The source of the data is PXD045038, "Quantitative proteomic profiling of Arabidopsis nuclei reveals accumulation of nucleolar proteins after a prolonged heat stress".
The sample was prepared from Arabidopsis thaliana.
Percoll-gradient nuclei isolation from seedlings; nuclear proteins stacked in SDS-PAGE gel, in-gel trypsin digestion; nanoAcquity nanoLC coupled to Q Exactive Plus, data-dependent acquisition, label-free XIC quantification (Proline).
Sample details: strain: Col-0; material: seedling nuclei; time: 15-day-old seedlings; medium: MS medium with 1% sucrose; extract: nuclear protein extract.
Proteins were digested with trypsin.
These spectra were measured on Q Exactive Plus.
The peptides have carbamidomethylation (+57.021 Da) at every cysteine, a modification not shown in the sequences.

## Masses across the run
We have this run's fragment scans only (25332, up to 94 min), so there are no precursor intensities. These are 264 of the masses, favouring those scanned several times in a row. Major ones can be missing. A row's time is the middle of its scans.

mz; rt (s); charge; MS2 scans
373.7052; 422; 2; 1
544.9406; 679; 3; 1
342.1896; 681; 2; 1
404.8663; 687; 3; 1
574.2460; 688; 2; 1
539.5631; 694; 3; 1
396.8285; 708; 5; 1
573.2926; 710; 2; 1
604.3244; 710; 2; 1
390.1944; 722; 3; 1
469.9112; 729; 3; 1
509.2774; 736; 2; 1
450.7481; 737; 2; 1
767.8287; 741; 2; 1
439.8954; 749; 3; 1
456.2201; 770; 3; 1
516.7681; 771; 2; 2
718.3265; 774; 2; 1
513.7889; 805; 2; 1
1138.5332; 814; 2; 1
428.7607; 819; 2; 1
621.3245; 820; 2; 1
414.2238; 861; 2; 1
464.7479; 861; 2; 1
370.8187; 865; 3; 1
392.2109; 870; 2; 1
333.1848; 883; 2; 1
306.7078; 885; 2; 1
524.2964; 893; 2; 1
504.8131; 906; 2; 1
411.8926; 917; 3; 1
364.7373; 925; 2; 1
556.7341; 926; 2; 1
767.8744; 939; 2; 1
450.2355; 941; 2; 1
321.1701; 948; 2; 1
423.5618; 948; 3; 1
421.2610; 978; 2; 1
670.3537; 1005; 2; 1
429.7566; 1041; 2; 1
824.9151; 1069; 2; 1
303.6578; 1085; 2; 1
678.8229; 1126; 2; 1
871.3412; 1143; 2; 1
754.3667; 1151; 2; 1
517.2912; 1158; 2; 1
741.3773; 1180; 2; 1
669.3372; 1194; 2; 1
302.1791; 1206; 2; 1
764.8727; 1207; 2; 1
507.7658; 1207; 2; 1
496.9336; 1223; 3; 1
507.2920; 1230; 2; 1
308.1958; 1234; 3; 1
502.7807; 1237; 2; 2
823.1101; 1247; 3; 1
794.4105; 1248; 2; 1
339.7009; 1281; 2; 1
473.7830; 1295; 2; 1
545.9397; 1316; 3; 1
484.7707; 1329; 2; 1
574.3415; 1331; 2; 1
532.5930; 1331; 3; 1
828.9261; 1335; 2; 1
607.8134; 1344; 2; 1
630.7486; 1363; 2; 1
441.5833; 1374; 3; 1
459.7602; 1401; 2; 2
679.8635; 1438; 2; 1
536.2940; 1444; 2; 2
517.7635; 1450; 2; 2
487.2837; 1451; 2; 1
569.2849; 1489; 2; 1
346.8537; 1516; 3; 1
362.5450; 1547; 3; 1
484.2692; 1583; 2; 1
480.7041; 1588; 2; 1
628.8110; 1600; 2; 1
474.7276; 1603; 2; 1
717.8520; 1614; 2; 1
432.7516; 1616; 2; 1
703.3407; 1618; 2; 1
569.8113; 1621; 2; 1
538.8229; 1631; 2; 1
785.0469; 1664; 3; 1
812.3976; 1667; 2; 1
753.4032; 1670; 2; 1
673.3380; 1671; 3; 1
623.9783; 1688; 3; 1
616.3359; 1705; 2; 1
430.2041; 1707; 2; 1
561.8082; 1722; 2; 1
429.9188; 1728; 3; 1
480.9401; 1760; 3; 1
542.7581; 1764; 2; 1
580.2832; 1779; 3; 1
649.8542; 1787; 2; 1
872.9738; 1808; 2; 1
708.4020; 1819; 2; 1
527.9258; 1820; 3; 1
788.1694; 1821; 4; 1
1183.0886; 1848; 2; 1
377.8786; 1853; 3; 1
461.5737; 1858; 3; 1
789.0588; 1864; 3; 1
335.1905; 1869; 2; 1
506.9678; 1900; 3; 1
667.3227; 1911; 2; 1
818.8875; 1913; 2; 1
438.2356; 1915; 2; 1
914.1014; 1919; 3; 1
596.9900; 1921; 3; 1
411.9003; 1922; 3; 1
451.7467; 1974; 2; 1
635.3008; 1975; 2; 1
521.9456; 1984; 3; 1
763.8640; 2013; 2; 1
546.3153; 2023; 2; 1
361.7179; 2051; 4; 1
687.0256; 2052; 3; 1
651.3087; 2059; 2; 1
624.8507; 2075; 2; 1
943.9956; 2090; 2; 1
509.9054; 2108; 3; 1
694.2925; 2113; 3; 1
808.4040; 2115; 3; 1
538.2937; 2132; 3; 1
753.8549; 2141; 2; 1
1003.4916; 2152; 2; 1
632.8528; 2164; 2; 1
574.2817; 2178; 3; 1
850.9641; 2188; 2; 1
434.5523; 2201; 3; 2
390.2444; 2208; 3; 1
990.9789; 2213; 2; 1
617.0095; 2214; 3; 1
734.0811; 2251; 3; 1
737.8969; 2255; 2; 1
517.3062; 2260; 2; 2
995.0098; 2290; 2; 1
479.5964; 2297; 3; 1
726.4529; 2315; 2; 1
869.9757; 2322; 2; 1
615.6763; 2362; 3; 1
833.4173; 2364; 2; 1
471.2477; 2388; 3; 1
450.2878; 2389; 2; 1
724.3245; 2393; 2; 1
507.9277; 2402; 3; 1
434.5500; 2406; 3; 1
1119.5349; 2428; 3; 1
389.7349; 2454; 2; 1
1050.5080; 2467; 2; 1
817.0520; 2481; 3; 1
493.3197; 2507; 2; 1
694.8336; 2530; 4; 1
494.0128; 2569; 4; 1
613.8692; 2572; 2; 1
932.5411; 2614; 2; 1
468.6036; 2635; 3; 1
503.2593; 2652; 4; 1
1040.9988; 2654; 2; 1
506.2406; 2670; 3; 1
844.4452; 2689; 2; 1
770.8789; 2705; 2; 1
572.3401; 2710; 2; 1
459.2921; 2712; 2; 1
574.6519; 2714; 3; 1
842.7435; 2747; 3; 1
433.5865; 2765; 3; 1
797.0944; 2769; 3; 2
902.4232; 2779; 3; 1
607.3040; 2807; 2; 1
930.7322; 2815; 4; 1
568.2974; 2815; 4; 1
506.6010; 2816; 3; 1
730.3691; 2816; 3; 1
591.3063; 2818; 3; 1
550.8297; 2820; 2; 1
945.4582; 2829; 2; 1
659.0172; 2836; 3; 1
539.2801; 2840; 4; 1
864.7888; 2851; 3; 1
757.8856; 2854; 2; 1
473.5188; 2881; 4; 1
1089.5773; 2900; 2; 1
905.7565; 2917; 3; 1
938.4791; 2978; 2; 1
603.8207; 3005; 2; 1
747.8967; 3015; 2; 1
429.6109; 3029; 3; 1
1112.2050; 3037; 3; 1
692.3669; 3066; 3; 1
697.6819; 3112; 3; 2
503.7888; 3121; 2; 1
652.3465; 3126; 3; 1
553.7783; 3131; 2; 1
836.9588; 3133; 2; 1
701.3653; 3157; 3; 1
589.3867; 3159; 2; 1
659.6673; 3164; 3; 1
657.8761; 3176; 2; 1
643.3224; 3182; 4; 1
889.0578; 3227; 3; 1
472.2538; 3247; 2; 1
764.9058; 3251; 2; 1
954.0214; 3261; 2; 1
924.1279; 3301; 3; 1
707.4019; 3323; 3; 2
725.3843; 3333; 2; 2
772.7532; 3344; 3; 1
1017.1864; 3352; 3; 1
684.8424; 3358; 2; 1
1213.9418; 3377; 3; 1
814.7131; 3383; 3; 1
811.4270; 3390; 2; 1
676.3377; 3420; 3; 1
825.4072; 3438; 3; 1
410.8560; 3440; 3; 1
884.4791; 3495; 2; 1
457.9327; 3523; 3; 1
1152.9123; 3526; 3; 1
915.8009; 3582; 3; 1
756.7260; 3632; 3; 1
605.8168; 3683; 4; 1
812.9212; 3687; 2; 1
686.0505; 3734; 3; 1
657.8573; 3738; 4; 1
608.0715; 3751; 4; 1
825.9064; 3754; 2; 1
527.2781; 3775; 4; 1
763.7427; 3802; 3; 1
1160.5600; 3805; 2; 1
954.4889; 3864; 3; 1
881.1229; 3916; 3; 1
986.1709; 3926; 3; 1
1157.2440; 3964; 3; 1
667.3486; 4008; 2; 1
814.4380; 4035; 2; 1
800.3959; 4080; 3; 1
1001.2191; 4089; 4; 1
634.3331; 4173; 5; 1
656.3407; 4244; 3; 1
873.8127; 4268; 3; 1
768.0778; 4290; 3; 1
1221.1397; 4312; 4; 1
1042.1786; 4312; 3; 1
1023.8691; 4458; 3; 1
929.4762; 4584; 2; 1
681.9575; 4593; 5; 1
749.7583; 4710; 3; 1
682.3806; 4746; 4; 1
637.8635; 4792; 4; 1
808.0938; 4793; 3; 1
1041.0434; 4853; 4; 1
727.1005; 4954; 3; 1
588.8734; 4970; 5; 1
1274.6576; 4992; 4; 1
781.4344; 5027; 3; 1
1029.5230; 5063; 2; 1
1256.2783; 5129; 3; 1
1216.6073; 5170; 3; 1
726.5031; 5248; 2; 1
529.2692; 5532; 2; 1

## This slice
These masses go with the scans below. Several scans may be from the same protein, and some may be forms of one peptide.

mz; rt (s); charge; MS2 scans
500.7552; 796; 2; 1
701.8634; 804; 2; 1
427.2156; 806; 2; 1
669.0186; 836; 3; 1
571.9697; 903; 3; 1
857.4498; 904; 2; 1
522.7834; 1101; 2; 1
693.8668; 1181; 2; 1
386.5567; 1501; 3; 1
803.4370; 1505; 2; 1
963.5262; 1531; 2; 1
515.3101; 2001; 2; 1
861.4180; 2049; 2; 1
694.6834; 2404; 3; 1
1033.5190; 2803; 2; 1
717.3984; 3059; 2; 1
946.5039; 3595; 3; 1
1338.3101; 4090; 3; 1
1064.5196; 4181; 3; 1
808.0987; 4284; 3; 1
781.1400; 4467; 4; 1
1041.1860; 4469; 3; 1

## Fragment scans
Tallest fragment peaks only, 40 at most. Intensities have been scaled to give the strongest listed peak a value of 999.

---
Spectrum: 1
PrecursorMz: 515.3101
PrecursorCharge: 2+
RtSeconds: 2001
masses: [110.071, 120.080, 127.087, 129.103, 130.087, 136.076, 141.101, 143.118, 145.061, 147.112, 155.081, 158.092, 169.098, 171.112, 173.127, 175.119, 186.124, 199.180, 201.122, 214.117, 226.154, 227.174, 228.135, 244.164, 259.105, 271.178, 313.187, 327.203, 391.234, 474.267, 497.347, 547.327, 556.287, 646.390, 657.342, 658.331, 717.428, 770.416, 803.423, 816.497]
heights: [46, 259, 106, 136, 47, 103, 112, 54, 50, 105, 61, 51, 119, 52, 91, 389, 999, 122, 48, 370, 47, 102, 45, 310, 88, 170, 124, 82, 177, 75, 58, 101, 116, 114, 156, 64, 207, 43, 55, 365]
What it could be: {"NVVAVGVFPK": 0.99}
Ions assigned:
120.08 → F immonium
129.10 → y1-H2O
130.09 → y1-NH3
143.12 → int(VA-CO)
147.11 → y1
171.11 → int(VA)
186.12 → a2
214.12 → b2
226.15 → y2-H2O
228.14 → int(AVG)
244.16 → y2
313.19 → b3
327.20 → int(VAVG)
391.23 → y3
547.33 → y5
646.39 → y6
717.43 → y7
816.50 → y8

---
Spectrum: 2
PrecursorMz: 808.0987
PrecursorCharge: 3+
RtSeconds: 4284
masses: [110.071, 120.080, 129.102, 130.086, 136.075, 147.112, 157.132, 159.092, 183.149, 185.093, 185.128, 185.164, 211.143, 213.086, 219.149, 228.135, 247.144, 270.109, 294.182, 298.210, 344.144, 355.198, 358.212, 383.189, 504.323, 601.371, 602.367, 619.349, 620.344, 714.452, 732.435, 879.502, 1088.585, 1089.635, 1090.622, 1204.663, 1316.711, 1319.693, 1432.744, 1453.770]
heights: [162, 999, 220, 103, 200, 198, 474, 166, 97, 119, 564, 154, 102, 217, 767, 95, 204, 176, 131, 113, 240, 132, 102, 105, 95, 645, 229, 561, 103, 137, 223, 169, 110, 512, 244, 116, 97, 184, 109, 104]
What it could be: {"VFPDGLGAVIHTDAWELPPLFK": 0.90}
Ions assigned:
110.07 → H immonium
120.08 → F immonium
129.10 → y1-H2O
130.09 → y1-NH3
147.11 → y1
159.09 → W immonium
183.15 → int(LP-CO)
185.09 → int(PD-CO)
211.14 → int(LP)
213.09 → int(PD)
219.15 → a2
228.14 → int(GLG)
247.14 → b2
270.11 → int(PDG)
294.18 → y2
358.21 → int(PLF)
504.32 → y4
601.37 → y5
714.45 → y6
1088.59 → y20^2+
1316.71 → y11
1453.77 → y12
Likely interfering peptide: ALLDDPLFLPFVEK (2+), giving b2 185.13, y5 619.35, y6 732.44, y7 879.50, y9 1089.64, y10 1204.66, y11 1319.69

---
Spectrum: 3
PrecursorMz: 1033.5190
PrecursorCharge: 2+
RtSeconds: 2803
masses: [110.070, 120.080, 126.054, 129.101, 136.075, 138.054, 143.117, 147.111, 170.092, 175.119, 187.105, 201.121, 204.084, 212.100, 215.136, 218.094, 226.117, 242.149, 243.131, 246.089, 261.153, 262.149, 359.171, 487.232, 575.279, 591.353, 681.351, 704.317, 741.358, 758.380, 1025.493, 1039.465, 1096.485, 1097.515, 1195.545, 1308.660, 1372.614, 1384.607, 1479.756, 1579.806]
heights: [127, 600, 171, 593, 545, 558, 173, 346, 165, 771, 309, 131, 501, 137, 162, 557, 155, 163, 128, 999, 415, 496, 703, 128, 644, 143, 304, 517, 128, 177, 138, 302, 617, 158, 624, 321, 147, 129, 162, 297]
What it could be: {"NMLQTGLIVGGWDKYEGGK": 0.99}
Ions assigned:
129.10 → y1-H2O
136.08 → Y immonium
147.11 → y1
187.11 → y2-NH3
218.09 → a2
242.15 → int(LQ)
246.09 → b2
261.15 → y3
359.17 → b3
487.23 → b4
681.35 → y6
741.36 → b7-NH3
758.38 → b7
1039.47 → y9
1096.49 → y10
1195.55 → y11
1308.66 → y12
1579.81 → y15

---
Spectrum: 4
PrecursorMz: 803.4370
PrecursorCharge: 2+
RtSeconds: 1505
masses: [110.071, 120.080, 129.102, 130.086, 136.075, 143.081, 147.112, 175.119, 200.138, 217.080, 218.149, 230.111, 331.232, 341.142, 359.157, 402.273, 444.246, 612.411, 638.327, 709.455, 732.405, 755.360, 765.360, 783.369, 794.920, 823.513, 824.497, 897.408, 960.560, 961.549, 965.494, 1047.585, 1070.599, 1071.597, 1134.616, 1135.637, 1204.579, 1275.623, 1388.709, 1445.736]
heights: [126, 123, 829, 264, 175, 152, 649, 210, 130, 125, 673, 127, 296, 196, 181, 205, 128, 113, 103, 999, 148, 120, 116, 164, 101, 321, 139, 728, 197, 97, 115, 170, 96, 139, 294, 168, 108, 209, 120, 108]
What it could be: {"AASELSSHNPPLALAK": 0.99}
Ions assigned:
110.07 → H immonium
129.10 → y1-H2O
130.09 → y1-NH3
143.08 → b2
147.11 → y1
200.14 → y2-H2O
217.08 → int(SE)
218.15 → y2
230.11 → b3
331.23 → y3
341.14 → b4-H2O
359.16 → b4
402.27 → y4
612.41 → y6
638.33 → b13^2+
709.46 → y7
732.41 → y14^2+
755.36 → a8
765.36 → b8-H2O
783.37 → b8
794.92 → p-NH3^2+
823.51 → y8
897.41 → b9
960.56 → y9
1047.59 → y10
1134.62 → y11
1204.58 → b12
1275.62 → b13
1388.71 → b14

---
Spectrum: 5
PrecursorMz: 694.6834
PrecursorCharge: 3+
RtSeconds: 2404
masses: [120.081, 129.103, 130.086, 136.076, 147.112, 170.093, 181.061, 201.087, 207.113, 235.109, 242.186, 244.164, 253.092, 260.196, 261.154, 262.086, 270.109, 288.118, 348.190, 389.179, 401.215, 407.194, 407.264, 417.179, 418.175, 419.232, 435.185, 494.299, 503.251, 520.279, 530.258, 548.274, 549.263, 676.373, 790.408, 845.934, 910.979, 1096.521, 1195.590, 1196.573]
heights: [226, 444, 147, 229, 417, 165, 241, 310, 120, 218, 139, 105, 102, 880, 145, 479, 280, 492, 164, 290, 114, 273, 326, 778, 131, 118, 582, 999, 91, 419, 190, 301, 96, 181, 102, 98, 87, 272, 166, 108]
What it could be: {"NM[+15.9949]LQTGLIVGGWDKYEGGK": 0.90}
Ions assigned:
129.10 → y1-H2O
130.09 → y1-NH3
136.08 → Y immonium
147.11 → y1
261.15 → y3
262.09 → b2
790.41 → y15^2+
845.93 → y16-NH3^2+
910.98 → y17^2+
1195.59 → y11

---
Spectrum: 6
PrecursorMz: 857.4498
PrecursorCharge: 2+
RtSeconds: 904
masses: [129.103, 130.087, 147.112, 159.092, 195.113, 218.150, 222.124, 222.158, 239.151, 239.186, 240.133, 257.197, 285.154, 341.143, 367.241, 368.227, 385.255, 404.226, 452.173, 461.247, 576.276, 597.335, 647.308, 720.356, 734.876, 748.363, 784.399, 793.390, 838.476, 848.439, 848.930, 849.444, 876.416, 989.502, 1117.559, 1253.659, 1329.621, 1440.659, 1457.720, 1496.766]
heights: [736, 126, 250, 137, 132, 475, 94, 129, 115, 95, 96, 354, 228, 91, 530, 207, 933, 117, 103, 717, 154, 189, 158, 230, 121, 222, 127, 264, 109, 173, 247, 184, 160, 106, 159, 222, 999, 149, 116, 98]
What it could be: {"KKQPDQLQTADGWAK": 0.99}
Ions assigned:
129.10 → y1-H2O
130.09 → y1-NH3
147.11 → y1
159.09 → W immonium
218.15 → y2
239.19 → b2-H2O
257.20 → b2
341.14 → int(QPD)
367.24 → b3-H2O
368.23 → b3-NH3
385.26 → b3
404.23 → y3
461.25 → y4
576.28 → y5
597.34 → b5
647.31 → y6
720.36 → y13-H2O^2+
748.36 → y7
784.40 → b14^2+
793.39 → y14^2+
838.48 → b7
848.44 → p-H2O^2+
848.93 → p-NH3^2+
876.42 → y8
989.50 → y9
1117.56 → y10
1253.66 → b11
1329.62 → y12
1440.66 → y13-NH3
1457.72 → y13
1496.77 → b13

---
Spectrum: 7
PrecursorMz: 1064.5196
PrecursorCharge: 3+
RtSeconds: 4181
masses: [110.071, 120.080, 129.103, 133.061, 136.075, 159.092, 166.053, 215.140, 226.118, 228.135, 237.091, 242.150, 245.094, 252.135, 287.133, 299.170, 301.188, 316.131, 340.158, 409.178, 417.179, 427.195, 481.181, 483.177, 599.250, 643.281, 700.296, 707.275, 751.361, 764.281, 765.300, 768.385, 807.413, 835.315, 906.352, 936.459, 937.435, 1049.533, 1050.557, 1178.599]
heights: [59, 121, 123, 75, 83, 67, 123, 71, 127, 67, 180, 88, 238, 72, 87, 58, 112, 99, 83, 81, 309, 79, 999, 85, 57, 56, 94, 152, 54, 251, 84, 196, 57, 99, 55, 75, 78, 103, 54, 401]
What it could be: {"LQLWHEELEPQNSLLDILNAAGPEPM[+15.9949]AM[+15.9949]": 0.90}
Ions assigned:
110.07 → H immonium
159.09 → W immonium
166.05 → y1
226.12 → int(PQ)
228.14 → int(LN)
237.09 → y2
242.15 → b2
245.09 → int(PM[+15.9949])
299.17 → int(LNA)
316.13 → int(PM[+15.9949]A)
417.18 → y4-CH4SO
427.20 → int(PQNS)
481.18 → y4
700.30 → y7-CH4SO
707.28 → y6
764.28 → y7
807.41 → b6
906.35 → y9
936.46 → b7
1049.53 → b8
1178.60 → b9

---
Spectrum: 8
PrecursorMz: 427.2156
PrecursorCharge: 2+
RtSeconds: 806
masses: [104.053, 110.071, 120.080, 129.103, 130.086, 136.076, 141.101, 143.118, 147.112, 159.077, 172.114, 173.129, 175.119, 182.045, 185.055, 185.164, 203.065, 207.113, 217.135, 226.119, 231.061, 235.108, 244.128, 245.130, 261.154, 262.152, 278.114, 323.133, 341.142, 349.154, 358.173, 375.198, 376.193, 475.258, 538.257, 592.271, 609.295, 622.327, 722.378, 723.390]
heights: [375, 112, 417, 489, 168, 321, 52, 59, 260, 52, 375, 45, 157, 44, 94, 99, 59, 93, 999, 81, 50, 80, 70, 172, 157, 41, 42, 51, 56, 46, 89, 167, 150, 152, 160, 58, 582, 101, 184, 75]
What it could be: {"MLAYNNK": 0.99}
Ions assigned:
104.05 → M immonium
129.10 → y1-H2O
130.09 → y1-NH3
136.08 → Y immonium
147.11 → y1
207.11 → int(AY-CO)
217.14 → a2
235.11 → int(AY)
244.13 → y2-NH3
245.13 → b2
261.15 → y2
278.11 → int(YN)
358.17 → y3-NH3
375.20 → y3
538.26 → y4
592.27 → y5-NH3
609.30 → y5
722.38 → y6

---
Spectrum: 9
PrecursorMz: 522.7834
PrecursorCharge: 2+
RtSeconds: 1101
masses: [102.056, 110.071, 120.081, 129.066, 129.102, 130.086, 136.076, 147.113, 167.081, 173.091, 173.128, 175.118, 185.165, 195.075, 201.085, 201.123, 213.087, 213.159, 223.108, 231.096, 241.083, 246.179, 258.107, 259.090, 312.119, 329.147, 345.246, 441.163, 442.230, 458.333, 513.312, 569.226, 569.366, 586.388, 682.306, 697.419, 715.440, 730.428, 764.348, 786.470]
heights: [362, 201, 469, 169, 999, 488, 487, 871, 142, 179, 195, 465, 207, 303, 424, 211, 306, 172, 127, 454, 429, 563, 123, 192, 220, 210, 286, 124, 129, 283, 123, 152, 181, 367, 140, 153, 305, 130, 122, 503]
What it could be: {"EEAEQLVVK": 0.99}
Ions assigned:
102.06 → a1
129.10 → y1-H2O
130.09 → y1-NH3
147.11 → y1
173.09 → int(EA-CO)
185.17 → int(LV-CO)
201.09 → int(EA)
213.16 → int(LV)
231.10 → a2
241.08 → b2-H2O
246.18 → y2
258.11 → int(EQ)
259.09 → b2
312.12 → b3-H2O
345.25 → y3
441.16 → b4-H2O
442.23 → int(AEQL)
458.33 → y4
569.23 → b5-H2O
569.37 → y5-NH3
586.39 → y5
682.31 → b6-H2O
697.42 → y6-H2O
715.44 → y6
786.47 → y7

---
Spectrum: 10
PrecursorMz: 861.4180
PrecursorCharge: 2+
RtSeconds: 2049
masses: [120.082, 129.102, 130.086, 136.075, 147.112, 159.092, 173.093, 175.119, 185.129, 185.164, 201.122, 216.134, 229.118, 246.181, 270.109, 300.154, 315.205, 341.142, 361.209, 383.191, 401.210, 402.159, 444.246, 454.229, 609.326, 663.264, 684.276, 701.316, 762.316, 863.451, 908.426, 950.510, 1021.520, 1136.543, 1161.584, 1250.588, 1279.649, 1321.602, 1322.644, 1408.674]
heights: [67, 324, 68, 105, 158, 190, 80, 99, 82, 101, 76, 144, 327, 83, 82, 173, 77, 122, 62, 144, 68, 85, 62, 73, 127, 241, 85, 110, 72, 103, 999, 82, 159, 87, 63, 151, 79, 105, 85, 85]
What it could be: {"LDATANDIPSDTFDVK": 0.99}
Ions assigned:
120.08 → F immonium
129.10 → y1-H2O
130.09 → y1-NH3
147.11 → y1
173.09 → int(AT)
201.12 → a2
229.12 → b2
246.18 → y2
300.15 → b3
361.21 → y3
383.19 → b4-H2O
401.21 → b4
402.16 → int(TAND)
454.23 → b5-H2O
609.33 → y5
663.26 → int(PSDTFD)
684.28 → b7-NH3
701.32 → b7
908.43 → y8
1021.52 → y9
1136.54 → y10
1250.59 → y11
1321.60 → y12

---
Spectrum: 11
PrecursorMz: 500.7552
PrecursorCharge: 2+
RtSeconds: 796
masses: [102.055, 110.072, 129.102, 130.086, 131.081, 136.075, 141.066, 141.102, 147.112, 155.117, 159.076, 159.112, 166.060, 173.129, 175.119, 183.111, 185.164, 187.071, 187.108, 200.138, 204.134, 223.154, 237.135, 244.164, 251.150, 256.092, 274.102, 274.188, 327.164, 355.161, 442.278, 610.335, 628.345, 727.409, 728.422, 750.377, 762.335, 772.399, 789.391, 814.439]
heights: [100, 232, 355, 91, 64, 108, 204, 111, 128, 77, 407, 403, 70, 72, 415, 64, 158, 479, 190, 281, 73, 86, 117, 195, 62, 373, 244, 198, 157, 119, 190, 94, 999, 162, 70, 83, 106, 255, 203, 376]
What it could be: {"GESVEGPAVR": 0.99}
Ions assigned:
102.06 → E immonium
159.08 → a2
159.11 → int(SV-CO)
175.12 → y1
187.07 → b2
187.11 → int(SV)
256.09 → b3-H2O
274.10 → b3
274.19 → y2
355.16 → b4-H2O
442.28 → y4
610.34 → y6-H2O
628.35 → y6
727.41 → y7
814.44 → y8

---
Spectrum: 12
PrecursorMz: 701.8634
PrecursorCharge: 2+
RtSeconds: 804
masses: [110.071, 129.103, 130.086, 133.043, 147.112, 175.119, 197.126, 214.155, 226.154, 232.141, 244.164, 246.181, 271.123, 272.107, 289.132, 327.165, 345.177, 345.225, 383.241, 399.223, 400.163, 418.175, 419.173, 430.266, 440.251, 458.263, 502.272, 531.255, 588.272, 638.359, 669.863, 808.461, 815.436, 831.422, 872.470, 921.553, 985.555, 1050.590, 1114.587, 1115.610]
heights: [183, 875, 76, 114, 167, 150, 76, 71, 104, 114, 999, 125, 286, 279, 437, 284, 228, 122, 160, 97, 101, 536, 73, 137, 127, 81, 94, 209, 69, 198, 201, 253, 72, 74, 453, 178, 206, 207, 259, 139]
What it could be: {"CKELGITAM[+15.9949]HVK": 0.99}
Ions assigned:
110.07 → H immonium
129.10 → y1-H2O
130.09 → y1-NH3
133.04 → a1
147.11 → y1
246.18 → y2
271.12 → b2-H2O
272.11 → b2-NH3
289.13 → b2
383.24 → y3
399.22 → y7-H2O^2+
400.16 → b3-H2O
418.18 → b3
531.26 → b4
588.27 → b5
638.36 → y6-CH4SO
669.86 → p-CH4SO^2+
808.46 → y8-CH4SO
815.44 → y7
872.47 → y8
921.55 → y9-CH4SO
985.56 → y9
1050.59 → y10-CH4SO
1114.59 → y10

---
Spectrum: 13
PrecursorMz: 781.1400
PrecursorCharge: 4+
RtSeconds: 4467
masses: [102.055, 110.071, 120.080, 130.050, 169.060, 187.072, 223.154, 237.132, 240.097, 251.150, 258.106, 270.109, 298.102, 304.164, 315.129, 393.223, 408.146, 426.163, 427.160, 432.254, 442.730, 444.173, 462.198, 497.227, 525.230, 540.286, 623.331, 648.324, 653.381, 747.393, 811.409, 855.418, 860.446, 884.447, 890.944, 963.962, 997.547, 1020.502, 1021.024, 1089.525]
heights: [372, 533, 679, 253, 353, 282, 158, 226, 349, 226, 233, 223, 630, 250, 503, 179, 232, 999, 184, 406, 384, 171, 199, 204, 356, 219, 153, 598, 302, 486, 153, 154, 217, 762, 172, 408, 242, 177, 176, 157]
What it could be: {"EGEQVFGVVHIFASFNDTFIHVTDLSGR": 0.90}
Ions assigned:
102.06 → a1
110.07 → H immonium
120.08 → F immonium
169.06 → b2-H2O
187.07 → b2
223.15 → int(HI-CO)
237.13 → int(VH)
240.10 → int(EQ-H2O)
251.15 → int(HI)
258.11 → int(EQ)
298.10 → b3-H2O
304.16 → int(VFG)
315.13 → int(GEQ)
393.22 → int(GVVH)
426.16 → b4-H2O
432.25 → y4
442.73 → y8^2+
444.17 → b4
525.23 → b5-H2O
623.33 → y11^2+
648.32 → y6
747.39 → y7
811.41 → y14^2+
860.45 → y23^3+
884.45 → y8
963.96 → y17^2+
997.55 → y9
1020.50 → y18^2+

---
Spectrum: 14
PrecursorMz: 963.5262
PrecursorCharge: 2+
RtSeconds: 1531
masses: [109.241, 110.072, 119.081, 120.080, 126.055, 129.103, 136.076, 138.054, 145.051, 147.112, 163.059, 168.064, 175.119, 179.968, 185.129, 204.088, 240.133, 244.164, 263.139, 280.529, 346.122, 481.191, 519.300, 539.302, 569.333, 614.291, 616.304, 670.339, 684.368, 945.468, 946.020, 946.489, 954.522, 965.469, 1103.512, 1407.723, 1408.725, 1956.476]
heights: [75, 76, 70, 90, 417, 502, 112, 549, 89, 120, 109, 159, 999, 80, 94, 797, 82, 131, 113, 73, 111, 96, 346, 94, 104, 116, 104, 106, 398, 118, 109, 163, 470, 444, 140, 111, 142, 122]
What it could be: {"IGRIEDVTPIPTDSTRR": 0.90}
Ions assigned:
175.12 → y1
519.30 → y4
539.30 → b10-NH3^2+
569.33 → b5
684.37 → b6
954.52 → p-H2O^2+

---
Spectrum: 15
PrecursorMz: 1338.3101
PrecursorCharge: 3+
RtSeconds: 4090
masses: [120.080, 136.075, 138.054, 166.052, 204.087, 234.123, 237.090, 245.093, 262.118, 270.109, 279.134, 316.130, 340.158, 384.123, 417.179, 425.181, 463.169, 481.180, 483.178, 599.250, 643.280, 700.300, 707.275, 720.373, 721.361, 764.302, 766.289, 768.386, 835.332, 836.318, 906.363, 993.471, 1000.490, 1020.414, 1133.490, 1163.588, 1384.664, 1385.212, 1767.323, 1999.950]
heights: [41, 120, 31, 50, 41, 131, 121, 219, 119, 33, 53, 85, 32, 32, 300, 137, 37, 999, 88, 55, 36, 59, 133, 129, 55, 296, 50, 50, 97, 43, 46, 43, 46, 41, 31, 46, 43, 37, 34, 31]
Against scan 7, this peptide measures about 821.37 Da heavier. The peaks in common include scan 7's y1, y2, y4, y6 and y9. Shifted by that mass: that scan's b9 to 1999.95 (b16 here).
What it could be: {"NFYPGDKLQLWHEELEPQNSLLDILNAAGPEPM[+15.9949]AM[+15.9949]": 0.90}
Ions assigned:
120.08 → F immonium
136.08 → Y immonium
166.05 → y1
234.12 → a2
237.09 → y2
245.09 → b2-NH3
262.12 → b2
270.11 → int(PGD)
316.13 → int(PM[+15.9949]A)
340.16 → int(PQN)
384.12 → y3
417.18 → y4-CH4SO
425.18 → b3
463.17 → y4-H2O
481.18 → y4
700.30 → y7-CH4SO
707.28 → y6
764.30 → y7
835.33 → y8
906.36 → y9
1000.49 → b16^2+
1020.41 → y10
1133.49 → y11
1999.95 → b16

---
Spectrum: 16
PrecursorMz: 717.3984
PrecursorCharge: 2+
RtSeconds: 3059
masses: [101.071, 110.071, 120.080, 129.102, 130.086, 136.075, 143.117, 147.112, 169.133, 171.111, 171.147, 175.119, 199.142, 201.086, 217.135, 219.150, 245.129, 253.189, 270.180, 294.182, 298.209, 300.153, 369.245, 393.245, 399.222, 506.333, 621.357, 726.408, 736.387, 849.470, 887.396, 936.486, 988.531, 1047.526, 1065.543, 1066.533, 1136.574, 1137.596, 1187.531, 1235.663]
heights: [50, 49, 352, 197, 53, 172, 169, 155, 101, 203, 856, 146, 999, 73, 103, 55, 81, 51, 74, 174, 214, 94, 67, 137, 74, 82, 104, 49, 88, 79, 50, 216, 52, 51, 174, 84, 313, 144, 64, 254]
What it could be: {"VVVAESLDDIVFK": 0.99}
Ions assigned:
120.08 → F immonium
129.10 → y1-H2O
130.09 → y1-NH3
143.12 → int(VA-CO)
147.11 → y1
171.11 → int(VA)
171.15 → a2
199.14 → b2
201.09 → int(AE)
270.18 → int(VVA)
294.18 → y2
298.21 → b3
300.15 → int(VAE)
369.25 → b4
393.25 → y3
399.22 → int(VVAE)
506.33 → y4
621.36 → y5
736.39 → y6
849.47 → y7
936.49 → y8
1047.53 → y9-H2O
1065.54 → y9
1136.57 → y10
1235.66 → y11

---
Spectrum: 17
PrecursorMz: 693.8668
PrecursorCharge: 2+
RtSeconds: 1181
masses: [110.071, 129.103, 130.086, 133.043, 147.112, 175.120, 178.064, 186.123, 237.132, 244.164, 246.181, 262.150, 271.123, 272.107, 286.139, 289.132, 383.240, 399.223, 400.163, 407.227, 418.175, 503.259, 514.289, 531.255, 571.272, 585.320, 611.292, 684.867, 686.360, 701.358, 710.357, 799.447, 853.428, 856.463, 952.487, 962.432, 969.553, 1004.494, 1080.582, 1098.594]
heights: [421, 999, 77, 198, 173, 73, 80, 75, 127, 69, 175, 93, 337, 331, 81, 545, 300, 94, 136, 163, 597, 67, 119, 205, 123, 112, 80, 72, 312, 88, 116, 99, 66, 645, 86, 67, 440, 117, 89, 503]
Compared with scan 12, the neutral mass is about 15.99 Da lighter. Recurring here: scan 12's b2, b3, b4, y1, y2 and y3. Shifted by that mass: that scan's y7 to 799.45, y8 to 856.46, y9 to 969.55, y10 to 1098.59.
What it could be: {"CKELGITAMHVK": 0.99}
Ions assigned:
110.07 → H immonium
129.10 → y1-H2O
130.09 → y1-NH3
133.04 → a1
147.11 → y1
237.13 → int(HV)
246.18 → y2
271.12 → b2-H2O
272.11 → b2-NH3
289.13 → b2
383.24 → y3
400.16 → b3-H2O
418.18 → b3
514.29 → y4
531.26 → b4
571.27 → b10^2+
585.32 → y5
684.87 → p-H2O^2+
686.36 → y6
701.36 → b6
799.45 → y7
856.46 → y8
969.55 → y9
1004.49 → b9
1080.58 → y10-H2O
1098.59 → y10

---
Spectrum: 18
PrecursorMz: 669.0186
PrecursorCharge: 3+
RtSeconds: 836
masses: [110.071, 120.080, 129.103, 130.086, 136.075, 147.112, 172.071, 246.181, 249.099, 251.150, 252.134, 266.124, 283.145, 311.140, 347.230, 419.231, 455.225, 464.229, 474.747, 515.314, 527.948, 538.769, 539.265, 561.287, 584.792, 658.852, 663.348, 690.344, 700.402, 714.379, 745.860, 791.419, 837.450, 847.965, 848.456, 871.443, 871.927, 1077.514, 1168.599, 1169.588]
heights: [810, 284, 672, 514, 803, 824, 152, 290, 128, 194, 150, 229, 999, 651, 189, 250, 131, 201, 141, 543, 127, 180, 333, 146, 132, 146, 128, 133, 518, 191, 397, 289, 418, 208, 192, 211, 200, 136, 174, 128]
What it could be: {"YFLHQHTIQHGQPATVK": 0.99}
Ions assigned:
110.07 → H immonium
120.08 → F immonium
129.10 → y1-H2O
130.09 → y1-NH3
136.08 → Y immonium
147.11 → y1
246.18 → y2
251.15 → int(LH)
266.12 → int(HQ)
283.15 → a2
311.14 → b2
347.23 → y3
419.23 → y8^2+
455.23 → b7-H2O^2+
464.23 → b7^2+
474.75 → y9-NH3^2+
515.31 → y5
527.95 → y14^3+
561.29 → b4
584.79 → b9^2+
658.85 → y12^2+
663.35 → p-NH3^3+
700.40 → y7
714.38 → y13-NH3^2+
745.86 → b12^2+
791.42 → y14^2+
837.45 → y8
847.97 → y15^2+
871.44 → b15-H2O^2+
871.93 → b15-NH3^2+
1168.60 → b9

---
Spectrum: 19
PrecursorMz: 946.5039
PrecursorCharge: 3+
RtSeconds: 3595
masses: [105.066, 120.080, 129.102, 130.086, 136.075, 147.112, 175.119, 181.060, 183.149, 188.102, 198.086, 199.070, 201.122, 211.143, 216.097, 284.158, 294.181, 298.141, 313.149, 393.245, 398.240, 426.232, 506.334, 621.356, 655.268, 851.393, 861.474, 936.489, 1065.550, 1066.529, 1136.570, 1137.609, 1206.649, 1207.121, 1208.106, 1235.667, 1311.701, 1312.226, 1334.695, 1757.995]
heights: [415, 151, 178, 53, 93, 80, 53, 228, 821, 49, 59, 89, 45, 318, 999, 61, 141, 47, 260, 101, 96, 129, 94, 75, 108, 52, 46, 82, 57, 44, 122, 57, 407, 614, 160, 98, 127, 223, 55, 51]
Relative to scan 16, the neutral mass is about 1403.71 Da heavier. Recurring here: that scan's y2, y3, y4, y5, y8, y9, y10 and y11.
What it could be: {"SQPIPAENNEPVKVVVAESLDDIVFK": 0.99}
Ions assigned:
120.08 → F immonium
129.10 → y1-H2O
130.09 → y1-NH3
147.11 → y1
183.15 → int(PI-CO)
188.10 → a2
198.09 → b2-H2O
199.07 → b2-NH3
201.12 → int(SL)
211.14 → int(PI)
216.10 → b2
294.18 → y2
313.15 → b3
393.25 → y3
398.24 → a4
426.23 → b4
506.33 → y4
621.36 → y5
655.27 → int(PAENNE)
936.49 → y8
1065.55 → y9
1136.57 → y10
1206.65 → y22^2+
1235.67 → y11
1311.70 → y24^2+
1334.70 → y12
1758.00 → y16

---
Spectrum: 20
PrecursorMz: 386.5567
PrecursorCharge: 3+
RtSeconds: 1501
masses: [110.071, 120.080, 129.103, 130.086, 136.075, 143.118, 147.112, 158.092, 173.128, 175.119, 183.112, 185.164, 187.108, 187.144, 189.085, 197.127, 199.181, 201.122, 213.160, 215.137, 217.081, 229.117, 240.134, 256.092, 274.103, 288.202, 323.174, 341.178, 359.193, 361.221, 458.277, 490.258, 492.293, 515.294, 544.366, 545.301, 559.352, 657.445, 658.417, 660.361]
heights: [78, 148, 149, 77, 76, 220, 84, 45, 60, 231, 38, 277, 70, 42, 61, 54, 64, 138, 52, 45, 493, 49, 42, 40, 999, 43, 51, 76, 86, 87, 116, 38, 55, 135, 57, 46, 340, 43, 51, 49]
What it could be: {"VETVTLGPSVR": 0.99}
Ions assigned:
158.09 → y1-NH3
175.12 → y1
201.12 → a2
229.12 → b2
361.22 → y3
458.28 → y4
515.29 → y5

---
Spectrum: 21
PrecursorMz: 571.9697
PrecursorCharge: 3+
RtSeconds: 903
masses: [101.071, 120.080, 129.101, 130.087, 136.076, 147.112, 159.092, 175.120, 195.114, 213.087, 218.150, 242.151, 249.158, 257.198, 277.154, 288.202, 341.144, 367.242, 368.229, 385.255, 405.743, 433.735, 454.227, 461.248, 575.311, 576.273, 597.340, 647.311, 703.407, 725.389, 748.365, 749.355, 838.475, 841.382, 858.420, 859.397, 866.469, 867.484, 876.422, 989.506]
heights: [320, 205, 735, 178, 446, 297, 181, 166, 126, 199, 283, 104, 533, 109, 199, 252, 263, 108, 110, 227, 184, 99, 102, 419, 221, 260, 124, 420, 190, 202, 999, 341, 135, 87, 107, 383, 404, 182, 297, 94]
The same neutral mass as scan 6, at another charge and at about the same time. Shared peaks include that scan's y1, y2, y4, y5, y6, y7, y8 and y9.
What it could be: {"KKQPDQLQTADGWAK": 0.99}
Ions assigned:
101.07 → Q immonium
129.10 → b2^2+
130.09 → y1-NH3
147.11 → y1
159.09 → W immonium
213.09 → int(PD)
218.15 → y2
242.15 → int(QL)
257.20 → b2
341.14 → int(QPD)
367.24 → b3-H2O
368.23 → b3-NH3
385.26 → b3
454.23 → int(PDQL)
461.25 → y4
576.27 → y5
597.34 → b5
647.31 → y6
725.39 → b6
748.37 → y7
838.48 → b7
858.42 → y8-H2O
859.40 → y8-NH3
876.42 → y8
989.51 → y9

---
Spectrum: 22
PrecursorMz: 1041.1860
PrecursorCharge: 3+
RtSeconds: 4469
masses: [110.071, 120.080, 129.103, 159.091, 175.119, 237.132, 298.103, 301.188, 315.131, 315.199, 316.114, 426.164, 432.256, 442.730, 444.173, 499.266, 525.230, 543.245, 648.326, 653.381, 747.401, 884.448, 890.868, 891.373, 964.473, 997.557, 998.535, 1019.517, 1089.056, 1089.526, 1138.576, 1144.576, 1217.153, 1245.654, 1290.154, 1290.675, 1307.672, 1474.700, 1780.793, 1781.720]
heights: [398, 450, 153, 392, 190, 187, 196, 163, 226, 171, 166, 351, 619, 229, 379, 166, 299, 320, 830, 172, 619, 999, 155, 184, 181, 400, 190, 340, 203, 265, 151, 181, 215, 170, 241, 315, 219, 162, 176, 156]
Same neutral mass as scan 13, at another charge and at about the same time. Shared peaks include scan 13's b4, y4, y6, y7, y8, y8^2+ and y9.
What it could be: {"EGEQVFGVVHIFASFNDTFIHVTDLSGR": 0.90}
Ions assigned:
110.07 → H immonium
120.08 → F immonium
175.12 → y1
237.13 → int(VH)
298.10 → b3-H2O
315.13 → int(GEQ)
316.11 → b3
426.16 → b4-H2O
432.26 → y4
442.73 → y8^2+
444.17 → b4
499.27 → y9^2+
525.23 → b5-H2O
543.25 → b5
648.33 → y6
747.40 → y7
884.45 → y8
997.56 → y9
1089.06 → y19^2+
1138.58 → y20^2+
1245.65 → y11
1290.15 → y23^2+
1474.70 → y13

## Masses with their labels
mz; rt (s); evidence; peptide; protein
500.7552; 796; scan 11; GESVEGPAVR; PDIL1-2
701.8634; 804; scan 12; CKELGITAM[+15.9949]HVK; RPS14B (or a close relative)
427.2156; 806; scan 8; MLAYNNK; PBA1
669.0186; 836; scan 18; YFLHQHTIQHGQPATVK; PBA1
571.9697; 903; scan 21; KKQPDQLQTADGWAK; PSAL
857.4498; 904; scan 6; KKQPDQLQTADGWAK; PSAL
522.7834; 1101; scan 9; EEAEQLVVK; PBA1
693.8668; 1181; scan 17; CKELGITAMHVK; RPS14B (or a close relative)
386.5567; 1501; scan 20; VETVTLGPSVR; RPS14B
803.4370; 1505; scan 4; AASELSSHNPPLALAK; PDIL1-2
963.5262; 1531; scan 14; IGRIEDVTPIPTDSTRR; RPS14B (or a close relative)
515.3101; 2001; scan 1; NVVAVGVFPK; PDIL1-2
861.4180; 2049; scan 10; LDATANDIPSDTFDVK; PDIL1-2
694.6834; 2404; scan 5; NM[+15.9949]LQTGLIVGGWDKYEGGK; PBA1
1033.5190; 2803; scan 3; NMLQTGLIVGGWDKYEGGK; PBA1
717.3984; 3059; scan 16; VVVAESLDDIVFK; PDIL1-2
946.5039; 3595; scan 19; SQPIPAENNEPVKVVVAESLDDIVFK; PDIL1-2
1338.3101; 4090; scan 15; NFYPGDKLQLWHEELEPQNSLLDILNAAGPEPM[+15.9949]AM[+15.9949]; PBA1
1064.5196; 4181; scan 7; LQLWHEELEPQNSLLDILNAAGPEPM[+15.9949]AM[+15.9949]; PBA1
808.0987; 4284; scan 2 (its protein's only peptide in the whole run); VFPDGLGAVIHTDAWELPPLFK; PUR5 (rests on one peptide)
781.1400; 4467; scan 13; EGEQVFGVVHIFASFNDTFIHVTDLSGR; RPS14B (or a close relative)
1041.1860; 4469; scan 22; EGEQVFGVVHIFASFNDTFIHVTDLSGR; RPS14B (or a close relative)

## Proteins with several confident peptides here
- Scans 1, 4, 10, 11, 16 and 19: 6 peptides of Protein disulfide isomerase-like 1-2 (PDIL1-2, Q9SRG3). These scans cover residues 71-86, 160-169, 203-212, 363-388 and 430-445 of its 508 residues.
- Scans 3, 5, 7, 8, 9, 15 and 18: 6 peptides of Proteasome subunit beta type-6 (PBA1, Q8LD27). These scans cover residues 73-89, 97-122, 162-170 and 199-233 of its 233 residues.
- Scans 12, 13, 14, 17, 20 and 22: 4 peptides of Small ribosomal subunit protein uS11y (RPS14B, Q9CAX6). These scans cover residues 11-49, 84-95 and 125-141 of its 150 residues. 3 of the peptides could also come from a close relative.